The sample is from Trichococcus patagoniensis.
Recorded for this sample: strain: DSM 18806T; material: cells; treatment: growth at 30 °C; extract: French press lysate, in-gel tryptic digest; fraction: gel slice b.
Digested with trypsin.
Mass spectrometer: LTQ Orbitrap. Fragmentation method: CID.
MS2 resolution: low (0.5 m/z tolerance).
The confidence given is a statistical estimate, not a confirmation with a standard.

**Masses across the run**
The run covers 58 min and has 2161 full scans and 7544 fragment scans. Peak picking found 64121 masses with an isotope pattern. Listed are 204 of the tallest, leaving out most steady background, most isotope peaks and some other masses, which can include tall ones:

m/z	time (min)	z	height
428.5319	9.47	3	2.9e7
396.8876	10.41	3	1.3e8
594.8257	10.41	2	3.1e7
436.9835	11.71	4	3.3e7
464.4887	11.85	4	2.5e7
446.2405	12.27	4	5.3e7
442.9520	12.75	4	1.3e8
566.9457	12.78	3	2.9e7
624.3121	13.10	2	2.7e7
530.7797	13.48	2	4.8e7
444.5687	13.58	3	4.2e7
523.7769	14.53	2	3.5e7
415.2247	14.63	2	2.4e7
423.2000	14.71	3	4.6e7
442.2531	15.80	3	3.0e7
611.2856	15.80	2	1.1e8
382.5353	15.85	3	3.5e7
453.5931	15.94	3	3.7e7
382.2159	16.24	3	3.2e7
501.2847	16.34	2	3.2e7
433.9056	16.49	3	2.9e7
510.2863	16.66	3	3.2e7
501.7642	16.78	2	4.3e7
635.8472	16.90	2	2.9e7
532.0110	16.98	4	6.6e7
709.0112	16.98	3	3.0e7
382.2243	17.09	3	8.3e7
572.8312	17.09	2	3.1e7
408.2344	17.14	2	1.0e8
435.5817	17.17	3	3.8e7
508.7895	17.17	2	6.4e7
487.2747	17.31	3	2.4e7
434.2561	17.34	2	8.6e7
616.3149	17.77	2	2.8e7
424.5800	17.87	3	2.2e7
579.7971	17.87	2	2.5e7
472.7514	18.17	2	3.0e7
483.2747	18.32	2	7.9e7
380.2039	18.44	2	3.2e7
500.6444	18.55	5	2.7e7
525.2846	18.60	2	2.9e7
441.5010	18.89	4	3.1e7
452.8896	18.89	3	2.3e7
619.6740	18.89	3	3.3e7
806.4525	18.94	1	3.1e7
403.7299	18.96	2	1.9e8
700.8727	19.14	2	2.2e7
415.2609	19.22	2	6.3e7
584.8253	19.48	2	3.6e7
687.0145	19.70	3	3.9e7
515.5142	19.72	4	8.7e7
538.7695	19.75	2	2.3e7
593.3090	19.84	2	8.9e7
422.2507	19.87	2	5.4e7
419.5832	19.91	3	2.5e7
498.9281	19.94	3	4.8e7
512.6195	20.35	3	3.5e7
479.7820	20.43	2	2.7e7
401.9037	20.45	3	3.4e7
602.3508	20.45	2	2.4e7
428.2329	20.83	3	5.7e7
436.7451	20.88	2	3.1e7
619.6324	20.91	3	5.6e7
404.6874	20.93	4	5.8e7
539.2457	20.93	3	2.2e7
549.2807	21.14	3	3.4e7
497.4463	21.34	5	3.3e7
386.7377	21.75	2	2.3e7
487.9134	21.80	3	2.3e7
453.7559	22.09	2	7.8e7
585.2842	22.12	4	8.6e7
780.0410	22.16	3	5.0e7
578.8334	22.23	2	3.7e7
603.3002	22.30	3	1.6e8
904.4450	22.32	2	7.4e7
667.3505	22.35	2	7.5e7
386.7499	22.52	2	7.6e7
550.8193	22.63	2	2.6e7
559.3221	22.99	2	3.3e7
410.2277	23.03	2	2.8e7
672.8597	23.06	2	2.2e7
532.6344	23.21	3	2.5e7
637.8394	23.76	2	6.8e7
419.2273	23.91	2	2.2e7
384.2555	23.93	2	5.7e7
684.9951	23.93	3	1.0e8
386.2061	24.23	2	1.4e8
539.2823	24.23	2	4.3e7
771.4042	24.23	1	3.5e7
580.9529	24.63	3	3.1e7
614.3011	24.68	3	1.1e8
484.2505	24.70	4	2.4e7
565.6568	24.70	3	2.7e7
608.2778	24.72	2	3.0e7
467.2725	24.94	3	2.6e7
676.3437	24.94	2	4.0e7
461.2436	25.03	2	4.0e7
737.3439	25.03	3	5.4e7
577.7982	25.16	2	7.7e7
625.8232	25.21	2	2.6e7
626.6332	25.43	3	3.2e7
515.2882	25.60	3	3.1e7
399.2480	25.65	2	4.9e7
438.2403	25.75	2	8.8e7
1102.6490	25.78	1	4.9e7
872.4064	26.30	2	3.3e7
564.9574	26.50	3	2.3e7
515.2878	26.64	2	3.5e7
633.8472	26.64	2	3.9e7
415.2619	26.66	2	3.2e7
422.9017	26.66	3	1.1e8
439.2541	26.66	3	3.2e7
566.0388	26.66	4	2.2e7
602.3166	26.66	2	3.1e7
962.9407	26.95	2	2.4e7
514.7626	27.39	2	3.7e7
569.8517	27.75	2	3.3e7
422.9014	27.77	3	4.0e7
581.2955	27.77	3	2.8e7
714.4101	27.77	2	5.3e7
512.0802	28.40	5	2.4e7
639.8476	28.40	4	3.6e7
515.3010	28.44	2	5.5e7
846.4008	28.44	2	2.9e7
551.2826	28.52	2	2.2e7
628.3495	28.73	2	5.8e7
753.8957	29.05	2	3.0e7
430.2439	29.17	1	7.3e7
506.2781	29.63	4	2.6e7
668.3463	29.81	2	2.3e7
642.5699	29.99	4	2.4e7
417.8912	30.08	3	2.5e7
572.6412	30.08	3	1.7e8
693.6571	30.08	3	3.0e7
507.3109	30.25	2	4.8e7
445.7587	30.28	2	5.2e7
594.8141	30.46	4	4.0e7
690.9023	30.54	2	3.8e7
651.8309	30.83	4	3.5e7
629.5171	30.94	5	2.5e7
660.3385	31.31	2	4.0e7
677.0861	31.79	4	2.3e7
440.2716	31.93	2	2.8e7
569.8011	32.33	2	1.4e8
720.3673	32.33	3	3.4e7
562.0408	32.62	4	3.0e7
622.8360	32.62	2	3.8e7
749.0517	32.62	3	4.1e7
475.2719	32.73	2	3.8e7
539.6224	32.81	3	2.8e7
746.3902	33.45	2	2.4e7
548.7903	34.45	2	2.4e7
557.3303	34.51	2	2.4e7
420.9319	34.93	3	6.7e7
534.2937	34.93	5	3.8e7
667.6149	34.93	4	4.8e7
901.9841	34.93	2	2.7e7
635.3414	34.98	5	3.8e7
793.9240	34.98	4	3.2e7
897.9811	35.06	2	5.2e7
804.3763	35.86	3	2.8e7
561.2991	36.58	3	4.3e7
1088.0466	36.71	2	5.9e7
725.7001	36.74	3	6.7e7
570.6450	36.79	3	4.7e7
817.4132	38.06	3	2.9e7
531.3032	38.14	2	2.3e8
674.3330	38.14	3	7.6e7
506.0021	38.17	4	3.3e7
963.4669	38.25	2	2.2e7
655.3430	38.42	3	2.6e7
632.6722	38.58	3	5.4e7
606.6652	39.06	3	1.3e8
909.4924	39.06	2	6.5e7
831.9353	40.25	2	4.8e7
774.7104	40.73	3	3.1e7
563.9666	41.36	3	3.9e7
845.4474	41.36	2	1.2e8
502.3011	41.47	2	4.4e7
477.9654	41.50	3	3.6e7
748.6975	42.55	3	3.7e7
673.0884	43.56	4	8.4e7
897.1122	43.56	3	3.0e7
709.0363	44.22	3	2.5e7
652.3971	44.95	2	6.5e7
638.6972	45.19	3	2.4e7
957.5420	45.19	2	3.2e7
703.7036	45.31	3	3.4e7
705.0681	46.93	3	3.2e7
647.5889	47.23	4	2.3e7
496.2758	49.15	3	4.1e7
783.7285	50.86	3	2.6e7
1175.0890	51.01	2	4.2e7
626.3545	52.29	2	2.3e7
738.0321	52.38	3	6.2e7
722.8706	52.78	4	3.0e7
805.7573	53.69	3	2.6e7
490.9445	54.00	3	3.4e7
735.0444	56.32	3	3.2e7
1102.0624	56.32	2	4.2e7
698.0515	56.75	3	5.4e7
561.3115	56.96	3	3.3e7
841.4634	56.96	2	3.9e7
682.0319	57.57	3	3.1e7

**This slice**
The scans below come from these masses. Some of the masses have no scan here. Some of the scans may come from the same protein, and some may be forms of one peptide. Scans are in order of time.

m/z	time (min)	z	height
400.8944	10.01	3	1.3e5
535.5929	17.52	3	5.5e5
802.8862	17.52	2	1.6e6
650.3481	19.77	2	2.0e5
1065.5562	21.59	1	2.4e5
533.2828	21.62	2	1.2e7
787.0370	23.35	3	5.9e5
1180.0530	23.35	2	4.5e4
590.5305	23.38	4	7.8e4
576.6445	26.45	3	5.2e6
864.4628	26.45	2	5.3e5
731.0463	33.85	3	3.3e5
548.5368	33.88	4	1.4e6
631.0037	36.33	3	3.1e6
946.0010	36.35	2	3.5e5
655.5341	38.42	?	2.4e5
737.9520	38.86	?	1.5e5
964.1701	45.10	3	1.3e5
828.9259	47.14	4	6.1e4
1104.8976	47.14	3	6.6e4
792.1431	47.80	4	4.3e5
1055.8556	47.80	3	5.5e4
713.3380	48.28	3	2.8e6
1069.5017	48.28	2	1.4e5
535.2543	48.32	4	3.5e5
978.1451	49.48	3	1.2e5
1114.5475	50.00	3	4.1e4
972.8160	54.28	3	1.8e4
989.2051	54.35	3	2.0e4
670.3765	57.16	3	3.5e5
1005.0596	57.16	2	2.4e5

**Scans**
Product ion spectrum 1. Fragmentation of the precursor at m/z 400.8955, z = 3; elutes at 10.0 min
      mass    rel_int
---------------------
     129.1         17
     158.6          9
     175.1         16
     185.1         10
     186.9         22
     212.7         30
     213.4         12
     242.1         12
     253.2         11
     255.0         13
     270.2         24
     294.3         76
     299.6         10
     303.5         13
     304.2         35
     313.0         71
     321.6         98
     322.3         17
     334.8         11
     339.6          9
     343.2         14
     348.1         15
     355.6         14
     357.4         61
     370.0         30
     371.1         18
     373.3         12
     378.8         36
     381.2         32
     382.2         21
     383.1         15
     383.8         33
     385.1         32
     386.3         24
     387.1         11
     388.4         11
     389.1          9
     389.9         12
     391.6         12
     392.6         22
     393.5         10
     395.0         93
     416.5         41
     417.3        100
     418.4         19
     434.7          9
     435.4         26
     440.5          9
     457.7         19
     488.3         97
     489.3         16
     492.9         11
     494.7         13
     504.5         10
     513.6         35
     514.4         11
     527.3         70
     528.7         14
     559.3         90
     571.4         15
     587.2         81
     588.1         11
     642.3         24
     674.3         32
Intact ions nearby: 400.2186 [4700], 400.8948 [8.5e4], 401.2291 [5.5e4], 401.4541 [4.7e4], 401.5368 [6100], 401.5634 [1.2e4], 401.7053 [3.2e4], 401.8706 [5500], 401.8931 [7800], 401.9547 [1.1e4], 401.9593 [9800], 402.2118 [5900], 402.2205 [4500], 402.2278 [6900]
Best hit: RIEKDAALER - 0.99
Source protein: ATP-dependent Clp protease ATP-binding subunit ClpE (C8U37_10190, A0A2T5IR01)
Interpreted peaks:
- a(1), 129.1
- y(1), 175.1
- b(2), 270.2
- y(2), 304.2
- b(5) 2+, 321.6
- b(6) 2+, 357.4
- b(3)-H2O, 381.2
- p-H2O 3+, 395.0
- y(3), 417.3
- y(3) isotope, 418.4
- y(4), 488.3
- y(4) isotope, 489.3
- b(9) 2+, 513.6
- b(4), 527.3
- y(5), 559.3
- b(5), 642.3
- y(6), 674.3

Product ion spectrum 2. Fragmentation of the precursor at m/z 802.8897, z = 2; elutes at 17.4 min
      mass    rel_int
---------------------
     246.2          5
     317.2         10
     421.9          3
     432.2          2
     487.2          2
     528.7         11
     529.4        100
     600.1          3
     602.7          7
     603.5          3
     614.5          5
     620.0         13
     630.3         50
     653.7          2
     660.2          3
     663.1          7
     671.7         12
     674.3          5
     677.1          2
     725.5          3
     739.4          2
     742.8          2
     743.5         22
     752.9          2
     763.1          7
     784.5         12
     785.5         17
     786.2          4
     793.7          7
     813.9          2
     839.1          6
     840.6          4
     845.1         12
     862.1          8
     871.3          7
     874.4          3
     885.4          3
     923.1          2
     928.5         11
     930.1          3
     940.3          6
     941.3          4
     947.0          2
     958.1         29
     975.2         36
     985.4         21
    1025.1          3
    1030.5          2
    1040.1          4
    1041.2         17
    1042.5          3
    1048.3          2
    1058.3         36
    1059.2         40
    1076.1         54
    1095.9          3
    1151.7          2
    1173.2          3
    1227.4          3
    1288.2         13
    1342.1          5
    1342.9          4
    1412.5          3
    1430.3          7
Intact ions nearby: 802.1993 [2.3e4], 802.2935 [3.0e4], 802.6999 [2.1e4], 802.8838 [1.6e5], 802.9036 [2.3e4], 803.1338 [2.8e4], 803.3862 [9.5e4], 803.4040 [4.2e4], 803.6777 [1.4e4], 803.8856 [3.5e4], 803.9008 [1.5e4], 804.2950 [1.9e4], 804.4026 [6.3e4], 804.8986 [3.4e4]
Best hit: VYDNQGGQLTPDAAR - 0.99
Source protein: phosphoglucomutase (alpha-D-glucose-1,6-bisphosphate-dependent) (C8U37_10249, A0A2T5IQ57)
Interpreted peaks:
- y(3), 317.2
- y(4), 432.2
- y(5), 529.4
- b(5), 620.0
- y(6), 630.3
- b(6)-NH3, 660.2
- y(13) 2+, 671.7
- b(6), 677.1
- y(7), 743.5
- b(8)-NH3, 845.1
- b(8), 862.1
- y(8), 871.3
- y(9), 928.5
- b(9), 975.2
- y(10), 985.4
- b(10)-H2O, 1058.3
- b(10)-NH3, 1059.2
- b(10), 1076.1
- b(11), 1173.2
- y(12), 1227.4
- b(12), 1288.2
- b(14)-H2O, 1412.5
- b(14), 1430.3

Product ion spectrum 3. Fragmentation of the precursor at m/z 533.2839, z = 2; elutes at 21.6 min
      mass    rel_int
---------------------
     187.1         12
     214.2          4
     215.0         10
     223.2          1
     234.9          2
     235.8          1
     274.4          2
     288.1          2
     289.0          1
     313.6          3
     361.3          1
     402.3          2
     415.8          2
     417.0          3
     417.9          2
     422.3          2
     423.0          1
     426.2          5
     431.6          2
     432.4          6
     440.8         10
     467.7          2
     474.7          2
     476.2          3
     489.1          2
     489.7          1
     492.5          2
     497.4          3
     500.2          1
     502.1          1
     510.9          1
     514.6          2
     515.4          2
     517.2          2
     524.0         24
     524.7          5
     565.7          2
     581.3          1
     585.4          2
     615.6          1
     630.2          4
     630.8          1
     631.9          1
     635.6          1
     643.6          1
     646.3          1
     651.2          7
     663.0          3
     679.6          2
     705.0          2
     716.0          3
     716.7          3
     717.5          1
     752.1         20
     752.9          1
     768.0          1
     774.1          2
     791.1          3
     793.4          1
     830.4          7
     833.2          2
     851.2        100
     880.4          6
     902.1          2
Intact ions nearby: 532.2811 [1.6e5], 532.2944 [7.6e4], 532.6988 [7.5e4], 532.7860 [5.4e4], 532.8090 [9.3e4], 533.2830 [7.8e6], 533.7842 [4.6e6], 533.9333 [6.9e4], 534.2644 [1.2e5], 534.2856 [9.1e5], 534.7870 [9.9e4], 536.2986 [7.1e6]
Best hit: TIVTNDFGAK - 0.95
Source protein: phosphoglucomutase (alpha-D-glucose-1,6-bisphosphate-dependent) (C8U37_10249, A0A2T5IQ57)
Interpreted peaks:
- a(2), 187.1
- b(2), 215.0
- y(8) 2+, 426.2
- p-H2O 2+, 524.0
- y(6), 651.2
- y(7), 752.1
- b(7), 791.1
- b(8)-H2O, 830.4
- y(8)-H2O, 833.2
- y(8), 851.2

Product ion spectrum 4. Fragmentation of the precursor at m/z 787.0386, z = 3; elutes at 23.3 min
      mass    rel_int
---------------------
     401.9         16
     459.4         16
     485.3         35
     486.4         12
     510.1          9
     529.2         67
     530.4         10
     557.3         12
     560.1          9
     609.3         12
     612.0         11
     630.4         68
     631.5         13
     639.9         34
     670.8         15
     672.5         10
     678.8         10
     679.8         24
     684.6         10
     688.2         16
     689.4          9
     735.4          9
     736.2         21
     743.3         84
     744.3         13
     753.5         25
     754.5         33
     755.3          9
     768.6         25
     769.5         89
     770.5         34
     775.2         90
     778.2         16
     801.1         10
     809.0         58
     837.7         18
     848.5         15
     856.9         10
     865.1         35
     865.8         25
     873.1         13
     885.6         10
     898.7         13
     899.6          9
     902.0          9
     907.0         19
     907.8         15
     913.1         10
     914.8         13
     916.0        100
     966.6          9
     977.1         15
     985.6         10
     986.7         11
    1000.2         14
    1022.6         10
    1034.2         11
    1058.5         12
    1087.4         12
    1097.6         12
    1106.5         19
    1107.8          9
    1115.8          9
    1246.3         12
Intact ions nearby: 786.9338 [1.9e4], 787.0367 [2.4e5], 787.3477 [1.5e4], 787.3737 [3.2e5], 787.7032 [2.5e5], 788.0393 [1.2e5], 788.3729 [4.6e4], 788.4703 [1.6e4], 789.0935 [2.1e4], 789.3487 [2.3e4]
Compared with scan 2, this peptide measures about 754.33 Da heavier. The peaks in common include that scan's y(5), y(6), y(7) and y(10).
Best hit: EYNGYKVYDNQGGQLTPDAAR - 0.99
Source protein: phosphoglucomutase (alpha-D-glucose-1,6-bisphosphate-dependent) (C8U37_10249, A0A2T5IQ57)
Interpreted peaks:
- y(5), 529.2
- y(5) isotope, 530.4
- y(11) 2+, 557.3
- b(5)-H2O, 609.3
- y(6), 630.4
- y(6) isotope, 631.5
- y(7), 743.3
- y(7) isotope, 744.3
- y(14) 2+, 753.5
- b(6), 755.3
- b(14) 2+, 809.0
- b(15) 2+, 865.1
- b(16) 2+, 916.0
- y(18) 2+, 977.1
- y(10), 985.6
- y(19) 2+, 1034.2
- y(20) 2+, 1115.8

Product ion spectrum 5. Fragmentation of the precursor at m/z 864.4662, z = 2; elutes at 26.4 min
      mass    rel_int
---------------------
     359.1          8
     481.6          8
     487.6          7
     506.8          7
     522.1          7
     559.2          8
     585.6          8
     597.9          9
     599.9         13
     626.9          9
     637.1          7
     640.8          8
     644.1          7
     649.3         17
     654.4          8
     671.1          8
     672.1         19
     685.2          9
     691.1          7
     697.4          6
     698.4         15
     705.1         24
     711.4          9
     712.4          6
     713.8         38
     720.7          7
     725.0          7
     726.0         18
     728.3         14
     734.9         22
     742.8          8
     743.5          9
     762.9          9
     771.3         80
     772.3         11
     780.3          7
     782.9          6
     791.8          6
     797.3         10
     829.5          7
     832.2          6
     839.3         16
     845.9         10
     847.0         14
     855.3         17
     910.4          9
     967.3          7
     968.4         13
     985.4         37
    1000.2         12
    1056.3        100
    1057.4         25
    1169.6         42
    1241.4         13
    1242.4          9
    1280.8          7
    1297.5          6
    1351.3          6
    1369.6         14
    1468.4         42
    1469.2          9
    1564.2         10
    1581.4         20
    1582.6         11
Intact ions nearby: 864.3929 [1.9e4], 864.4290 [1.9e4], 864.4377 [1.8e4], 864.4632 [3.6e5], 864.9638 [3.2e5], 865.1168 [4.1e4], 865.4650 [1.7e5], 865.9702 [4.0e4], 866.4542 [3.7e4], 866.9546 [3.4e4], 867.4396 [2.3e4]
Best hit: ADDEQLAQEKLQVIK - 0.99
Source protein: phosphoglucomutase (alpha-D-glucose-1,6-bisphosphate-dependent) (C8U37_10249, A0A2T5IQ57)
Interpreted peaks:
- y(3), 359.1
- b(5), 559.2
- a(6), 644.1
- y(11) 2+, 649.3
- b(6), 672.1
- b(12) 2+, 685.2
- y(6)-NH3, 711.4
- y(12) 2+, 713.8
- b(7)-H2O, 725.0
- b(7)-NH3 or b(13)-H2O 2+, 726.0
- y(6), 728.3
- b(13) 2+, 734.9
- y(13) 2+, 771.3
- y(7)-H2O, 839.3
- p-H2O 2+, 855.3
- y(8)-H2O, 967.3
- y(8)-NH3, 968.4
- y(8), 985.4
- b(9), 1000.2
- y(9), 1056.3
- y(9) isotope, 1057.4
- y(10), 1169.6
- b(11), 1241.4
- b(11) isotope, 1242.4
- y(11), 1297.5
- b(12)-H2O, 1351.3
- b(12), 1369.6
- b(13), 1468.4
- b(14), 1581.4
- b(14) isotope, 1582.6

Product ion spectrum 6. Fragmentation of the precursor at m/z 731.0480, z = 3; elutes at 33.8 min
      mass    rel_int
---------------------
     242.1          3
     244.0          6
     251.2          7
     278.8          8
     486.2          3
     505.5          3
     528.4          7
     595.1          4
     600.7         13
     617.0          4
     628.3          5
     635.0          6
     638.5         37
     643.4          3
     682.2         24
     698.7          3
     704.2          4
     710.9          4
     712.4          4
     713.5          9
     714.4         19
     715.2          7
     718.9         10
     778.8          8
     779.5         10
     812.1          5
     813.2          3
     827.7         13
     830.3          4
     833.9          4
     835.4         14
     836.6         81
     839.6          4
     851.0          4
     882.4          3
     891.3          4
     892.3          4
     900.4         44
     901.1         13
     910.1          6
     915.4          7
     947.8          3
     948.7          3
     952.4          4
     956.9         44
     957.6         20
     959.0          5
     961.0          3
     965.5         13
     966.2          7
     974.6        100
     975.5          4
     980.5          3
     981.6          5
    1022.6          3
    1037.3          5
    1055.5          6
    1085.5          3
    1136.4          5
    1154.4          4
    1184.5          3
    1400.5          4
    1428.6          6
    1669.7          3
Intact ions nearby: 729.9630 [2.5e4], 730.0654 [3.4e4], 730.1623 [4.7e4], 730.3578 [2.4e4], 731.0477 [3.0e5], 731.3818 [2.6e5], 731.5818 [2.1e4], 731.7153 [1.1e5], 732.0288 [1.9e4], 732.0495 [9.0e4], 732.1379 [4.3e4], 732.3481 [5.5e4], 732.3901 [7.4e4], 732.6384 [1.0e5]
Best hit: FMLKDESWVAIRPSGTEPK - 0.99
Source protein: phosphoglucomutase (alpha-D-glucose-1,6-bisphosphate-dependent) (C8U37_10249, A0A2T5IQ57)
Interpreted peaks:
- y(2), 244.0
- b(2), 278.8
- y(10) 2+, 528.4
- y(16) 3+, 600.7
- b(5), 635.0
- y(17) 3+, 638.5
- y(18) 3+ or b(18) 3+, 682.2
- y(13) 2+, 714.4
- y(7), 715.2
- y(15)-H2O 2+ or y(15)-NH3 2+, 827.7
- y(15) 2+, 836.6
- y(16) 2+, 900.4
- b(16) 2+, 910.1
- y(17) 2+, 956.9
- b(17)-H2O 2+, 965.5
- b(17) 2+, 974.6
- b(8), 1037.3
- y(10), 1055.5
- b(9), 1136.4
- y(11), 1154.4

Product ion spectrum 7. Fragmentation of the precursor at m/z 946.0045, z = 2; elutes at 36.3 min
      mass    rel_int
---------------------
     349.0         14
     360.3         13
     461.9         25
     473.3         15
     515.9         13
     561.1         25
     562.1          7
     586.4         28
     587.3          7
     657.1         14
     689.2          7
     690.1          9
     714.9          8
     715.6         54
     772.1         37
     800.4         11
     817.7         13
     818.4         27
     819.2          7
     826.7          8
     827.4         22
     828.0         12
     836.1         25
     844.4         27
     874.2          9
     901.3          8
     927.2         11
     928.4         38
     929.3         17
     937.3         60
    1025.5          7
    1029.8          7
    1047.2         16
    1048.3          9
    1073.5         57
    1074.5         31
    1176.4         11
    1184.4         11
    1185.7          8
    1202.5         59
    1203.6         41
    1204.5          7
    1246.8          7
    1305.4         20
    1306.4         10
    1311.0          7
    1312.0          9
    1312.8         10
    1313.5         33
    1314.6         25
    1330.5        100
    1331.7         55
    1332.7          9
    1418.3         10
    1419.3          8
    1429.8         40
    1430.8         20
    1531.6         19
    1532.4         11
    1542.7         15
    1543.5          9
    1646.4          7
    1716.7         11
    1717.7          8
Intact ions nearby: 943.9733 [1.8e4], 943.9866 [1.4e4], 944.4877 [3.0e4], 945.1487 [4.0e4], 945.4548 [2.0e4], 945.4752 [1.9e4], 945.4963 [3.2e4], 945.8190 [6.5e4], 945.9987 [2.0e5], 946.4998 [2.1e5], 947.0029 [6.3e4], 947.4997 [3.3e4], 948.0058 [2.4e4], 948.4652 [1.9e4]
Best hit: GYQLVQEKTEELLNAR - 0.99
Source protein: Glycogen synthase (glgA, A0A2T5IN53)
Interpreted peaks:
- b(3), 349.0
- y(3), 360.3
- b(4), 461.9
- y(4) or y(8) 2+, 473.3
- b(5), 561.1
- b(5) isotope, 562.1
- y(5), 586.4
- y(5) isotope, 587.3
- b(6), 689.2
- y(12) 2+, 715.6
- y(13) 2+, 772.1
- b(7)-H2O, 800.4
- b(7), 818.4
- b(7) isotope, 819.2
- y(14) 2+, 836.1
- y(7), 844.4
- b(8)-H2O, 928.4
- p-H2O 2+, 937.3
- b(9), 1047.2
- b(9) isotope, 1048.3
- y(9), 1073.5
- y(9) isotope, 1074.5
- b(10), 1176.4
- y(10), 1202.5
- y(10) isotope, 1203.6
- b(11), 1305.4
- b(11) isotope, 1306.4
- y(11)-NH3, 1313.5
- y(11)-NH3 isotope, 1314.6
- y(11), 1330.5
- y(11) isotope, 1331.7
- y(12), 1429.8
- y(12) isotope, 1430.8
- b(13), 1531.6
- b(13) isotope, 1532.4
- y(13), 1542.7
- y(13) isotope, 1543.5
- b(15), 1716.7
- b(15) isotope, 1717.7

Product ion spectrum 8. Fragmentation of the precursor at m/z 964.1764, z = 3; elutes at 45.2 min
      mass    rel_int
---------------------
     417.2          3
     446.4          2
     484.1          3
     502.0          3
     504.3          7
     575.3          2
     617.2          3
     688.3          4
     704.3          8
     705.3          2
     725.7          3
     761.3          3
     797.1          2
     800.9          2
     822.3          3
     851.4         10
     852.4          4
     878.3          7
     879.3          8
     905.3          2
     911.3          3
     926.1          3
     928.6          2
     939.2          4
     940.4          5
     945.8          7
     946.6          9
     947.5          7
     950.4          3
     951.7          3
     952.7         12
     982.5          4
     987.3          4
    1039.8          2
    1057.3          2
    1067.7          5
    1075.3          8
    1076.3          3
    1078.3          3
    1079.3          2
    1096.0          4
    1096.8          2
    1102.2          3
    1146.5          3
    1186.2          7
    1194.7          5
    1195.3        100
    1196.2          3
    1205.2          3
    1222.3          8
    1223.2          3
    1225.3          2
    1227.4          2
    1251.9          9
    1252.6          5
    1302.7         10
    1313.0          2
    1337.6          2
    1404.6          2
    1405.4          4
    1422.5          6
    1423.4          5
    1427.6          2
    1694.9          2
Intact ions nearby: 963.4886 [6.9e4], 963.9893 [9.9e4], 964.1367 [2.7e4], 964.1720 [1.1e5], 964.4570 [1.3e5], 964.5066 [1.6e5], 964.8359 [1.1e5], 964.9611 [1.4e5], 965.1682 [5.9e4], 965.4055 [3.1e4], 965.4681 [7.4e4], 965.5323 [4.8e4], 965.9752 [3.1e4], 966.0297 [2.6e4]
Best hit: ASQTNPTGGILEEAAPIHVSNIMLIDAK - 0.99
Source protein: Large ribosomal subunit protein uL24 (rplX, A0A2T5IP82)
Interpreted peaks:
- y(4), 446.4
- y(17) 2+, 926.1
- y(18) 2+, 982.5
- y(20) 2+, 1067.7
- y(21) 2+, 1096.0
- y(22) 2+, 1146.5
- y(23) 2+, 1195.3
- y(24) 2+, 1251.9
- y(25) 2+, 1302.7

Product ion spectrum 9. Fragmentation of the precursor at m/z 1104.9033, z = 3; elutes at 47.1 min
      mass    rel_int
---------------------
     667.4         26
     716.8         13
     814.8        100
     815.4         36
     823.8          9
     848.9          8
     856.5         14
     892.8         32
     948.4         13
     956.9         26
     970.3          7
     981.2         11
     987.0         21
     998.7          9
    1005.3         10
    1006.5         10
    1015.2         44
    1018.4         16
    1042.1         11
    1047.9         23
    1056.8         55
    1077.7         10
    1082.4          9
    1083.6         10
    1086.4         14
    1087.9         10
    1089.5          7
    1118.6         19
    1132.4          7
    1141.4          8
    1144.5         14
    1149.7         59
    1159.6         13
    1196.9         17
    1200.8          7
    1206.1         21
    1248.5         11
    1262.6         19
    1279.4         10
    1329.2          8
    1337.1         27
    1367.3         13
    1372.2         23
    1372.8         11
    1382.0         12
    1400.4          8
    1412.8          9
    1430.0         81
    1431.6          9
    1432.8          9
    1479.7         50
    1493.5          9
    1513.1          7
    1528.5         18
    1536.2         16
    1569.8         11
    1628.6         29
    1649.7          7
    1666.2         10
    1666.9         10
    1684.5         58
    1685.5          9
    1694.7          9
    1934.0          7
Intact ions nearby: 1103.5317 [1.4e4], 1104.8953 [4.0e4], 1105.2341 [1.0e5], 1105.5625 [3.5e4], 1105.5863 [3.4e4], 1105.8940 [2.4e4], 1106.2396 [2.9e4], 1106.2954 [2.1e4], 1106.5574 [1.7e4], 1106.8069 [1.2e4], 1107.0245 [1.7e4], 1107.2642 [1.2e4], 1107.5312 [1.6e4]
Best hit: GLAIVDADM[Oxidation]IGQTVQGVPVVATDDTLHEYLR - 0.99
Source protein: Exopolysaccharide biosynthesis polyprenyl glycosylphosphotransferase (C8U37_10234, A0A2T5IQ32)
Interpreted peaks:
- y(11) 2+, 667.4
- y(12) 2+, 716.8
- y(14) 2+, 814.8
- y(16) 2+, 892.8
- y(17) 2+, 956.9
- y(18) 2+, 1006.5
- b(10), 1015.2
- y(19) 2+, 1056.8
- y(21) 2+, 1149.7
- y(22)-H2O 2+, 1196.9
- y(22) 2+, 1206.1
- y(23) 2+, 1279.4
- y(24) 2+, 1337.1
- b(27) 2+, 1367.3
- y(25) 2+, 1372.8
- b(14), 1400.4
- y(26) 2+, 1430.0
- b(28) 2+, 1431.6
- y(27) 2+, 1479.7
- b(29) 2+, 1513.1
- b(15), 1528.5
- y(28) 2+, 1536.2
- b(30) 2+, 1569.8
- y(14), 1628.6

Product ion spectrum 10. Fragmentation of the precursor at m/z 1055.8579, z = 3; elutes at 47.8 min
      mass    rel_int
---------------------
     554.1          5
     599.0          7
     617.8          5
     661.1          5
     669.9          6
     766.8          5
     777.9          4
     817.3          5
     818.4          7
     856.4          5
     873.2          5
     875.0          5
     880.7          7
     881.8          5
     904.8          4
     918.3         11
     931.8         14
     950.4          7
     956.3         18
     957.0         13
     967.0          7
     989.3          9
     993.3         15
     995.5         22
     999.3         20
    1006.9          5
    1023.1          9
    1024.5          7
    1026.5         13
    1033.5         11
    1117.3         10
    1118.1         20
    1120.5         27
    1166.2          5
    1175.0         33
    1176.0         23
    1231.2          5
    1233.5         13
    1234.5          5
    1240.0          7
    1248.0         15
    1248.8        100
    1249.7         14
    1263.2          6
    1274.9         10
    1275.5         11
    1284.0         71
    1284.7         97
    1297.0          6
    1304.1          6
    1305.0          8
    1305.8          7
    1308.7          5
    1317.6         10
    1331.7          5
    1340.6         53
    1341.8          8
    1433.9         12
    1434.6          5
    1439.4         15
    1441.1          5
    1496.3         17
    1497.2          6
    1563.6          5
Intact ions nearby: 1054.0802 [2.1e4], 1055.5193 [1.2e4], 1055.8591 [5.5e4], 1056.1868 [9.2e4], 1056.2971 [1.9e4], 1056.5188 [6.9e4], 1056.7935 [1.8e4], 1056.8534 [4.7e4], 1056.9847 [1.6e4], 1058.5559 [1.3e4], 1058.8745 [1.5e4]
Best hit: VAEWLAFDEDTKTELLAISDEKELEDR - 0.99
Source protein: phosphoglucomutase (alpha-D-glucose-1,6-bisphosphate-dependent) (C8U37_10249, A0A2T5IQ57)
Interpreted peaks:
- y(5), 661.1
- b(7), 817.3
- b(14) 2+, 818.4
- b(15) 2+, 875.0
- y(7), 918.3
- b(16) 2+, 931.8
- y(24) 3+, 956.3
- b(17) 2+, 967.0
- y(17) 2+, 995.5
- y(25) 3+, 999.3
- y(26) 3+, 1023.1
- y(8), 1033.5
- y(19) 2+, 1117.3
- y(9), 1120.5
- y(20) 2+, 1175.0
- y(10), 1233.5
- y(10) isotope, 1234.5
- y(21) 2+, 1248.8
- y(22)-NH3 2+ or y(22)-H2O 2+, 1275.5
- y(22) 2+, 1284.0
- b(23) 2+, 1317.6
- y(23) 2+, 1340.6
- y(24) 2+, 1433.9
- b(26) 2+, 1496.3

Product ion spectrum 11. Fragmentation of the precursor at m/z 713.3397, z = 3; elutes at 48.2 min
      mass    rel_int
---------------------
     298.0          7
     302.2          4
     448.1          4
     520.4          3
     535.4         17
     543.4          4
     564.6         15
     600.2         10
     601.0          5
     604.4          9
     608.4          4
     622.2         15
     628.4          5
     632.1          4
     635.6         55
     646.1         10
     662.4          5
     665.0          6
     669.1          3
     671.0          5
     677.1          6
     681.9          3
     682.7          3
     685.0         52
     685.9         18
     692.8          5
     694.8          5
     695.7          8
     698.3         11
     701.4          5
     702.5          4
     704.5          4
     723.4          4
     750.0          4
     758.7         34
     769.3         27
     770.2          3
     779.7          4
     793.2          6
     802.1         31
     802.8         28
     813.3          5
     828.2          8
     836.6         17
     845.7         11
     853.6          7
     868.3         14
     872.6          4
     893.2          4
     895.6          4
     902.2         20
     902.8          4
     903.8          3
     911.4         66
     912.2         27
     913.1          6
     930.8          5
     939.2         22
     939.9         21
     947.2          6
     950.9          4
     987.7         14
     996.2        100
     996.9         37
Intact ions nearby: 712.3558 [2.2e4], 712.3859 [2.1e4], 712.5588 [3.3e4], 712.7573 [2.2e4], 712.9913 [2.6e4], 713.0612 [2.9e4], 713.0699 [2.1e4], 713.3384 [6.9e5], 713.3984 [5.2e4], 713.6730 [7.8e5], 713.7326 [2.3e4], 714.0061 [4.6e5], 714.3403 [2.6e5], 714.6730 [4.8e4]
Best hit: NHSQQFAEDAAAVFSSMGIK - 0.99
Source protein: phosphoglucomutase (alpha-D-glucose-1,6-bisphosphate-dependent) (C8U37_10249, A0A2T5IQ57)
Interpreted peaks:
- y(4), 448.1
- y(5), 535.4
- b(10) 2+, 564.6
- b(11) 2+, 600.2
- y(6), 622.2
- b(12) 2+, 635.6
- b(13) 2+, 685.0
- b(14) 2+, 758.7
- y(7), 769.3
- y(7) isotope, 770.2
- b(15) 2+, 802.1
- b(7), 813.3
- y(16) 2+, 836.6
- b(16) 2+, 845.7
- y(8), 868.3
- b(17) 2+, 911.4
- y(9), 939.2
- b(18) 2+, 939.9
- b(19) 2+, 996.2

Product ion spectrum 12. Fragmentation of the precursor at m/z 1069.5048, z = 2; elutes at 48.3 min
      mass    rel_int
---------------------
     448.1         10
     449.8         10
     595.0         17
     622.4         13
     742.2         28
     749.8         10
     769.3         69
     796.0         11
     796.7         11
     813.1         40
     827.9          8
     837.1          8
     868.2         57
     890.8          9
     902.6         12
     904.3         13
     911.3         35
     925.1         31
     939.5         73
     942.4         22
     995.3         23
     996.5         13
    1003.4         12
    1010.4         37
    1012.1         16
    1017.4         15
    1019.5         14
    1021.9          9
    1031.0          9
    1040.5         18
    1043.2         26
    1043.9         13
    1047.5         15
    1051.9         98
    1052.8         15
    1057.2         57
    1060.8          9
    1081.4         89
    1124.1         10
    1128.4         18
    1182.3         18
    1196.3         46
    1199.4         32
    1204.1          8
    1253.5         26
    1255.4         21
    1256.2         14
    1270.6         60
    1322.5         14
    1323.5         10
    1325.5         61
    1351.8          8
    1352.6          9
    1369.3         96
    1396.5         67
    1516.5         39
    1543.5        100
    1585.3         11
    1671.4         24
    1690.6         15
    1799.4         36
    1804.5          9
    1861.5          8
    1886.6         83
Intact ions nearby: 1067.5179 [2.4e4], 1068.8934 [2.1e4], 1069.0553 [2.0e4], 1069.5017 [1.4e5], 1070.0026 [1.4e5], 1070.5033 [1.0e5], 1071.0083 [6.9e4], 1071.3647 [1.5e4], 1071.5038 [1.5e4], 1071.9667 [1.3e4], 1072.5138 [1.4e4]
Same neutral mass as scan 11, in a different charge state and at about the same time. Recurring here: scan 11's b(7), b(17) 2+, y(4), y(7), y(8) and y(9).
Best hit: NHSQQFAEDAAAVFSSMGIK - 0.99
Source protein: phosphoglucomutase (alpha-D-glucose-1,6-bisphosphate-dependent) (C8U37_10249, A0A2T5IQ57)
Interpreted peaks:
- y(4), 448.1
- b(4)-NH3, 449.8
- b(5), 595.0
- b(6), 742.2
- y(7), 769.3
- b(7)-NH3, 796.0
- b(7), 813.1
- y(8), 868.2
- b(17) 2+, 911.3
- b(8)-NH3, 925.1
- y(9), 939.5
- b(8), 942.4
- y(19)-H2O 2+, 1003.4
- y(10), 1010.4
- y(19) 2+, 1012.1
- b(9), 1057.2
- y(11), 1081.4
- b(10), 1128.4
- b(11)-NH3, 1182.3
- y(12), 1196.3
- b(11), 1199.4
- y(13), 1325.5
- b(13), 1369.3
- y(14), 1396.5
- b(14), 1516.5
- y(15), 1543.5
- y(16), 1671.4
- b(16), 1690.6
- y(17), 1799.4
- b(17)-NH3, 1804.5
- b(18)-NH3, 1861.5
- y(18), 1886.6

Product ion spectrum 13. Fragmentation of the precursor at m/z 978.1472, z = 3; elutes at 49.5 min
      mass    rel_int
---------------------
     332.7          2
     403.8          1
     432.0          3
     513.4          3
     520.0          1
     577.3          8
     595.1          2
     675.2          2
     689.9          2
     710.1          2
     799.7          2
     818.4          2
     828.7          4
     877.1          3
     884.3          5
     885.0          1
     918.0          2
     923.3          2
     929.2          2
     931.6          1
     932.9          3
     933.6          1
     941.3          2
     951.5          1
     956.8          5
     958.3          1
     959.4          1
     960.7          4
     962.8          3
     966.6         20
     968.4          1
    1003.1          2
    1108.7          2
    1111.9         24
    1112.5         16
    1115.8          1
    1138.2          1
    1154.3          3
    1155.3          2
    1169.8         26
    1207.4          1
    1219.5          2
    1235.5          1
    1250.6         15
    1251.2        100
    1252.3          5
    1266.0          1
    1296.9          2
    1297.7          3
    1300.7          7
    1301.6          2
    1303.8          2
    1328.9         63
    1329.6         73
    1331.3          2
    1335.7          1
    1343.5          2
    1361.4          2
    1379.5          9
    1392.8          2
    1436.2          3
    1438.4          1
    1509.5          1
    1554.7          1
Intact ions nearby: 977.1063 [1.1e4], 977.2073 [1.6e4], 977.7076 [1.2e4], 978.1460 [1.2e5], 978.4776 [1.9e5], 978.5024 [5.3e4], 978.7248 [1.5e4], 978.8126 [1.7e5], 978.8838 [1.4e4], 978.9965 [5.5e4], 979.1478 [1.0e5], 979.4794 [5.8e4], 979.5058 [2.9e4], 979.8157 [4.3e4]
Best hit: FQGVYDPSVLTSVFGTGM[Oxidation]NIYHEAGVK - 0.90
Source protein: Glycogen synthase (glgA, A0A2T5IN53)
Interpreted peaks:
- b(5)-H2O, 577.3
- b(6), 710.1
- y(26) 3+, 929.2
- y(21) 2+, 1111.9
- y(22) 2+, 1169.8
- y(23) 2+, 1251.2
- y(24) 2+, 1300.7
- y(25) 2+, 1329.6
- y(13), 1392.8

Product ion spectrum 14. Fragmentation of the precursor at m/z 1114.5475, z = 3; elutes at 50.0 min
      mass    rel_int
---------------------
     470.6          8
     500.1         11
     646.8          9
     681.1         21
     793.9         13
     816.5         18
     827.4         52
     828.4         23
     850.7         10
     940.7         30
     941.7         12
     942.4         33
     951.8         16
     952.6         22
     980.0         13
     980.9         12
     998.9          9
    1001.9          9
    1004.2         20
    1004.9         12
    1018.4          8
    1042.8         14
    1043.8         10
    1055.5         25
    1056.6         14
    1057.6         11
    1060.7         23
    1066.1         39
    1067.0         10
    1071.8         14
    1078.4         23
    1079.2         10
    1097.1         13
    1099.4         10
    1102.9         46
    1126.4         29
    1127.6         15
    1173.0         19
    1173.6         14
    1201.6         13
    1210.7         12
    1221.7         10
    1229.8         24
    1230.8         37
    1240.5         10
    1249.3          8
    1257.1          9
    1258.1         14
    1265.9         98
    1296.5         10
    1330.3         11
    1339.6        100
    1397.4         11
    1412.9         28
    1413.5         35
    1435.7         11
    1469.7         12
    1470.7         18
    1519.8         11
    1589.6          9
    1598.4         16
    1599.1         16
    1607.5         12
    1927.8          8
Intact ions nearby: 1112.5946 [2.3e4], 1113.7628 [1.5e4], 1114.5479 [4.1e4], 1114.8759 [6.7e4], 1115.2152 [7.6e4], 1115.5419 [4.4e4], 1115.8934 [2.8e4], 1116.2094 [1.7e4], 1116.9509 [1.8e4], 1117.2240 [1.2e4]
Best hit: ESDADFFANVDEVRDYATGIADLPKENVIK - 0.99
Source protein: phosphoglucomutase (alpha-D-glucose-1,6-bisphosphate-dependent) (C8U37_10249, A0A2T5IQ57)
Interpreted peaks:
- y(8) 2+, 470.6
- b(5)-H2O, 500.1
- y(15) 2+, 816.5
- y(7), 827.4
- y(7) isotope, 828.4
- y(8), 940.7
- y(8) isotope, 941.7
- y(25) 3+, 942.4
- y(18) 2+, 1001.9
- y(27) 3+, 1004.2
- y(28) 3+ or b(19)-H2O 2+, 1042.8
- y(9), 1055.5
- y(9) isotope, 1056.6
- y(19) 2+ or b(29) 3+, 1066.1
- y(29) 3+, 1071.8
- b(10)-H2O, 1078.4
- b(10)-H2O isotope, 1079.2
- y(10), 1126.4
- y(21) 2+, 1173.0
- b(22) 2+, 1201.6
- y(11)-H2O or y(22)-NH3 2+, 1221.7
- b(23) 2+, 1258.1
- y(23) 2+, 1265.9
- y(12), 1296.5
- y(24)-H2O 2+, 1330.3
- y(24) 2+, 1339.6
- y(25) 2+, 1412.9
- y(26) 2+, 1470.7
- b(29) 2+, 1598.4

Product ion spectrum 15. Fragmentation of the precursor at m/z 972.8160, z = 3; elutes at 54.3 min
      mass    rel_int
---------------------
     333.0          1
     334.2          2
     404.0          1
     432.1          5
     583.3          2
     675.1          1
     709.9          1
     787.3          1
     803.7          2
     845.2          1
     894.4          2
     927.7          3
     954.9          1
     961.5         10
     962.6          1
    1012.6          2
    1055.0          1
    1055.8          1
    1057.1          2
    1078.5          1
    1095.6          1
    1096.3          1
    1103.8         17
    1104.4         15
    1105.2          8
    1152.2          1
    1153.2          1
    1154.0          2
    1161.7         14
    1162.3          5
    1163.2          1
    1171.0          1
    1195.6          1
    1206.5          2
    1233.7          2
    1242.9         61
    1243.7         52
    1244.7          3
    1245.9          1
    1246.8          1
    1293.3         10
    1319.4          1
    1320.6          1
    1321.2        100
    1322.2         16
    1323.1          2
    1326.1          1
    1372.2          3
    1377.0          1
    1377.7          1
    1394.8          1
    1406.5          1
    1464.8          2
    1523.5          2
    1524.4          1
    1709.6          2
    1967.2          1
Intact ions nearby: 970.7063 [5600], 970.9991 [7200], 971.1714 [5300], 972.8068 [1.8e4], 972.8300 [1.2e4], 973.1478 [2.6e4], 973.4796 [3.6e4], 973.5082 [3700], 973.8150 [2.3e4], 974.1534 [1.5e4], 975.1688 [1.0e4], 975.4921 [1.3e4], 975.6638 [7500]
Against scan 13, the neutral mass is about 15.99 Da lighter. Shifted by that mass, divided by the ion's charge: scan 13's y(21) 2+ to 1103.8, y(23) 2+ to 1242.9, y(25) 2+ to 1321.2.
Best hit: FQGVYDPSVLTSVFGTGMNIYHEAGVK - 0.99
Source protein: Glycogen synthase (glgA, A0A2T5IN53)
Interpreted peaks:
- b(4), 432.1
- y(21) 2+, 1103.8
- y(22) 2+ or y(10), 1161.7
- y(23) 2+, 1242.9
- y(25) 2+, 1321.2
- y(14), 1523.5
- y(14) isotope, 1524.4
- y(16), 1709.6

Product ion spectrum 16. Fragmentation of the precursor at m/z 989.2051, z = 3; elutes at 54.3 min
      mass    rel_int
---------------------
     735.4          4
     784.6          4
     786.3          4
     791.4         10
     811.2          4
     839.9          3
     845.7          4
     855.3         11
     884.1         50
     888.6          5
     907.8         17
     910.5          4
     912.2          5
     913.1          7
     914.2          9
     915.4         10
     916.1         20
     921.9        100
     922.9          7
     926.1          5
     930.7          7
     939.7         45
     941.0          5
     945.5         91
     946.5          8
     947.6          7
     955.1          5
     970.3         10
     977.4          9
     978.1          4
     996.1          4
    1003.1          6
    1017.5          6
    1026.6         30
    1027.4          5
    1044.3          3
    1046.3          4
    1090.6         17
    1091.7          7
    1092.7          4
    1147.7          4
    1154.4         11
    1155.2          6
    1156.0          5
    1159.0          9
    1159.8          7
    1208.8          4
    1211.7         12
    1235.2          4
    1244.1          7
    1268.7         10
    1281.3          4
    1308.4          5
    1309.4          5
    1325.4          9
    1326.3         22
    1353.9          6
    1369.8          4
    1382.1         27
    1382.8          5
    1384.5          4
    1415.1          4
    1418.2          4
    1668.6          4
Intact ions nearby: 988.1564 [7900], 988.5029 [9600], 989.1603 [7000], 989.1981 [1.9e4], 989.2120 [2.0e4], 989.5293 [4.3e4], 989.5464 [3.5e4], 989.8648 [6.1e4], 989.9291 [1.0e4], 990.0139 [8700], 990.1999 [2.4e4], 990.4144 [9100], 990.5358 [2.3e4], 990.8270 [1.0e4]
Best hit: ADDEQLAQEKLQVIKTQIQQNLDIAL - 0.99
Source protein: phosphoglucomutase (alpha-D-glucose-1,6-bisphosphate-dependent) (C8U37_10249, A0A2T5IQ57)
Interpreted peaks:
- y(7), 786.3
- b(14) 2+, 791.4
- b(15) 2+, 855.3
- b(23) 3+, 884.1
- y(8), 914.2
- b(24) 3+, 921.9
- b(25) 3+, 945.5
- b(17) 2+, 970.3
- b(18) 2+, 1026.6
- b(19) 2+, 1090.6
- y(20) 2+, 1147.7
- b(20) 2+, 1154.4
- b(21) 2+, 1211.7
- b(12), 1369.8
- b(24) 2+ or y(24)-NH3 2+, 1382.1

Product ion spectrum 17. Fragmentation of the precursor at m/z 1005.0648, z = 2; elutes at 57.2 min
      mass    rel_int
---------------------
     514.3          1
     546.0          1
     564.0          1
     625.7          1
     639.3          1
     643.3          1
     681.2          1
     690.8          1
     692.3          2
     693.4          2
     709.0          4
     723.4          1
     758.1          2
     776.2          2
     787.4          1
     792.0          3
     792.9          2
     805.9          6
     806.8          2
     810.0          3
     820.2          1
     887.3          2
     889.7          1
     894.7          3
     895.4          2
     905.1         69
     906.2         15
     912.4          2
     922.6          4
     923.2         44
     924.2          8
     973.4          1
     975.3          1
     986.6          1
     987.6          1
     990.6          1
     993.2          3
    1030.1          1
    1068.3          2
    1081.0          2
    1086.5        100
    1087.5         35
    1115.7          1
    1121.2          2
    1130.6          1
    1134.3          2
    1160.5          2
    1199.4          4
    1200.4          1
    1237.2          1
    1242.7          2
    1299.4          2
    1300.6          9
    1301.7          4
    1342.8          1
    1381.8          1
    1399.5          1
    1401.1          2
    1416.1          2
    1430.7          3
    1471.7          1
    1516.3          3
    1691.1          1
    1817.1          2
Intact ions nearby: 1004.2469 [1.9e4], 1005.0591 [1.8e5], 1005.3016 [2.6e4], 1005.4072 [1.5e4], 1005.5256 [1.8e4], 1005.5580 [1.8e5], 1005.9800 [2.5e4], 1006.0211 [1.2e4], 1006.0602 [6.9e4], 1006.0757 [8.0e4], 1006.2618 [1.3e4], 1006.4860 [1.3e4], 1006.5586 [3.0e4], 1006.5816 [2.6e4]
Best hit: AYLFDVTIPTPVLSFAVR - 0.90
Source protein: phosphoglucomutase (alpha-D-glucose-1,6-bisphosphate-dependent) (C8U37_10249, A0A2T5IQ57)
Interpreted peaks:
- y(6), 692.3
- b(6), 709.0
- y(14) 2+, 758.1
- b(7)-H2O, 792.0
- b(7), 810.0
- a(8), 895.4
- b(8)-H2O, 905.1
- b(8)-H2O isotope, 906.2
- b(8), 923.2
- b(8) isotope, 924.2
- y(10)-H2O, 1068.3
- y(10), 1086.5
- y(10) isotope, 1087.5
- y(11), 1199.4
- y(12), 1300.6
- y(12) isotope, 1301.7
- b(13), 1430.7

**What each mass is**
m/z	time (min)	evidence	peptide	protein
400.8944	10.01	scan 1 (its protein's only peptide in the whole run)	RIEKDAALER	ATP-dependent Clp protease ATP-binding subunit ClpE (A0A2T5IR01) (rests on one peptide)
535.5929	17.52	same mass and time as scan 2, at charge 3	VYDNQGGQLTPDAAR	phosphoglucomutase (alpha-D-glucose-1,6-bisphosphate-dependent) (A0A2T5IQ57)
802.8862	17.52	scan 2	VYDNQGGQLTPDAAR	phosphoglucomutase (alpha-D-glucose-1,6-bisphosphate-dependent) (A0A2T5IQ57)
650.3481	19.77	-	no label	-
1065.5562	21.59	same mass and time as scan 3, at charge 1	TIVTNDFGAK	phosphoglucomutase (alpha-D-glucose-1,6-bisphosphate-dependent) (A0A2T5IQ57)
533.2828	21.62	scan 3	TIVTNDFGAK	phosphoglucomutase (alpha-D-glucose-1,6-bisphosphate-dependent) (A0A2T5IQ57)
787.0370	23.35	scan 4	EYNGYKVYDNQGGQLTPDAAR	phosphoglucomutase (alpha-D-glucose-1,6-bisphosphate-dependent) (A0A2T5IQ57)
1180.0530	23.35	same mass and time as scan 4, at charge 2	EYNGYKVYDNQGGQLTPDAAR	phosphoglucomutase (alpha-D-glucose-1,6-bisphosphate-dependent) (A0A2T5IQ57)
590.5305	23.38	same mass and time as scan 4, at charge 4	EYNGYKVYDNQGGQLTPDAAR	phosphoglucomutase (alpha-D-glucose-1,6-bisphosphate-dependent) (A0A2T5IQ57)
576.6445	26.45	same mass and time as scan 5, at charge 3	ADDEQLAQEKLQVIK	phosphoglucomutase (alpha-D-glucose-1,6-bisphosphate-dependent) (A0A2T5IQ57)
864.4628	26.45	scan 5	ADDEQLAQEKLQVIK	phosphoglucomutase (alpha-D-glucose-1,6-bisphosphate-dependent) (A0A2T5IQ57)
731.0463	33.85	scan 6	FMLKDESWVAIRPSGTEPK	phosphoglucomutase (alpha-D-glucose-1,6-bisphosphate-dependent) (A0A2T5IQ57)
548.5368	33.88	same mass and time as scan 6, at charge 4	FMLKDESWVAIRPSGTEPK	phosphoglucomutase (alpha-D-glucose-1,6-bisphosphate-dependent) (A0A2T5IQ57)
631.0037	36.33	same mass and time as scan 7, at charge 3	GYQLVQEKTEELLNAR	glgA
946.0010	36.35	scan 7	GYQLVQEKTEELLNAR	glgA
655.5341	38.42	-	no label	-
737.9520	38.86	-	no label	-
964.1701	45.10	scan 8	ASQTNPTGGILEEAAPIHVSNIMLIDAK	rplX
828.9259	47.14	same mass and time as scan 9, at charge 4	GLAIVDADM[Oxidation]IGQTVQGVPVVATDDTLHEYLR	Exopolysaccharide biosynthesis polyprenyl glycosylphosphotransferase (A0A2T5IQ32)
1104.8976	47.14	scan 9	GLAIVDADM[Oxidation]IGQTVQGVPVVATDDTLHEYLR	Exopolysaccharide biosynthesis polyprenyl glycosylphosphotransferase (A0A2T5IQ32)
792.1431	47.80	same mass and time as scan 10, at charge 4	VAEWLAFDEDTKTELLAISDEKELEDR	phosphoglucomutase (alpha-D-glucose-1,6-bisphosphate-dependent) (A0A2T5IQ57)
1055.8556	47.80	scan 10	VAEWLAFDEDTKTELLAISDEKELEDR	phosphoglucomutase (alpha-D-glucose-1,6-bisphosphate-dependent) (A0A2T5IQ57)
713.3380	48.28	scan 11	NHSQQFAEDAAAVFSSMGIK	phosphoglucomutase (alpha-D-glucose-1,6-bisphosphate-dependent) (A0A2T5IQ57)
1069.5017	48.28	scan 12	NHSQQFAEDAAAVFSSMGIK	phosphoglucomutase (alpha-D-glucose-1,6-bisphosphate-dependent) (A0A2T5IQ57)
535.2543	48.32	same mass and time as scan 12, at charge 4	NHSQQFAEDAAAVFSSMGIK	phosphoglucomutase (alpha-D-glucose-1,6-bisphosphate-dependent) (A0A2T5IQ57)
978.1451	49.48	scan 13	FQGVYDPSVLTSVFGTGM[Oxidation]NIYHEAGVK	glgA
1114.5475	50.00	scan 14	ESDADFFANVDEVRDYATGIADLPKENVIK	phosphoglucomutase (alpha-D-glucose-1,6-bisphosphate-dependent) (A0A2T5IQ57)
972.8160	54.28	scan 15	FQGVYDPSVLTSVFGTGMNIYHEAGVK	glgA
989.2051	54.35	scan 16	ADDEQLAQEKLQVIKTQIQQNLDIAL	phosphoglucomutase (alpha-D-glucose-1,6-bisphosphate-dependent) (A0A2T5IQ57)
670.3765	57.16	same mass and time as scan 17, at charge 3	AYLFDVTIPTPVLSFAVR	phosphoglucomutase (alpha-D-glucose-1,6-bisphosphate-dependent) (A0A2T5IQ57)
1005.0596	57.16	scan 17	AYLFDVTIPTPVLSFAVR	phosphoglucomutase (alpha-D-glucose-1,6-bisphosphate-dependent) (A0A2T5IQ57)

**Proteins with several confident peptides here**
- Scans 2, 3, 4, 5, 6, 10, 11, 12, 14, 16 and 17: 10 peptides of phosphoglucomutase (alpha-D-glucose-1,6-bisphosphate-dependent) (C8U37_10249, A0A2T5IQ57). These scans cover residues 6-32, 89-126, 144-164, 331-340, 459-507 and 516-541 of its 541 residues.
- Scans 7, 13 and 15: 2 peptides of Glycogen synthase (glgA, A0A2T5IN53). These scans cover residues 167-193 and 307-322 of its 479 residues.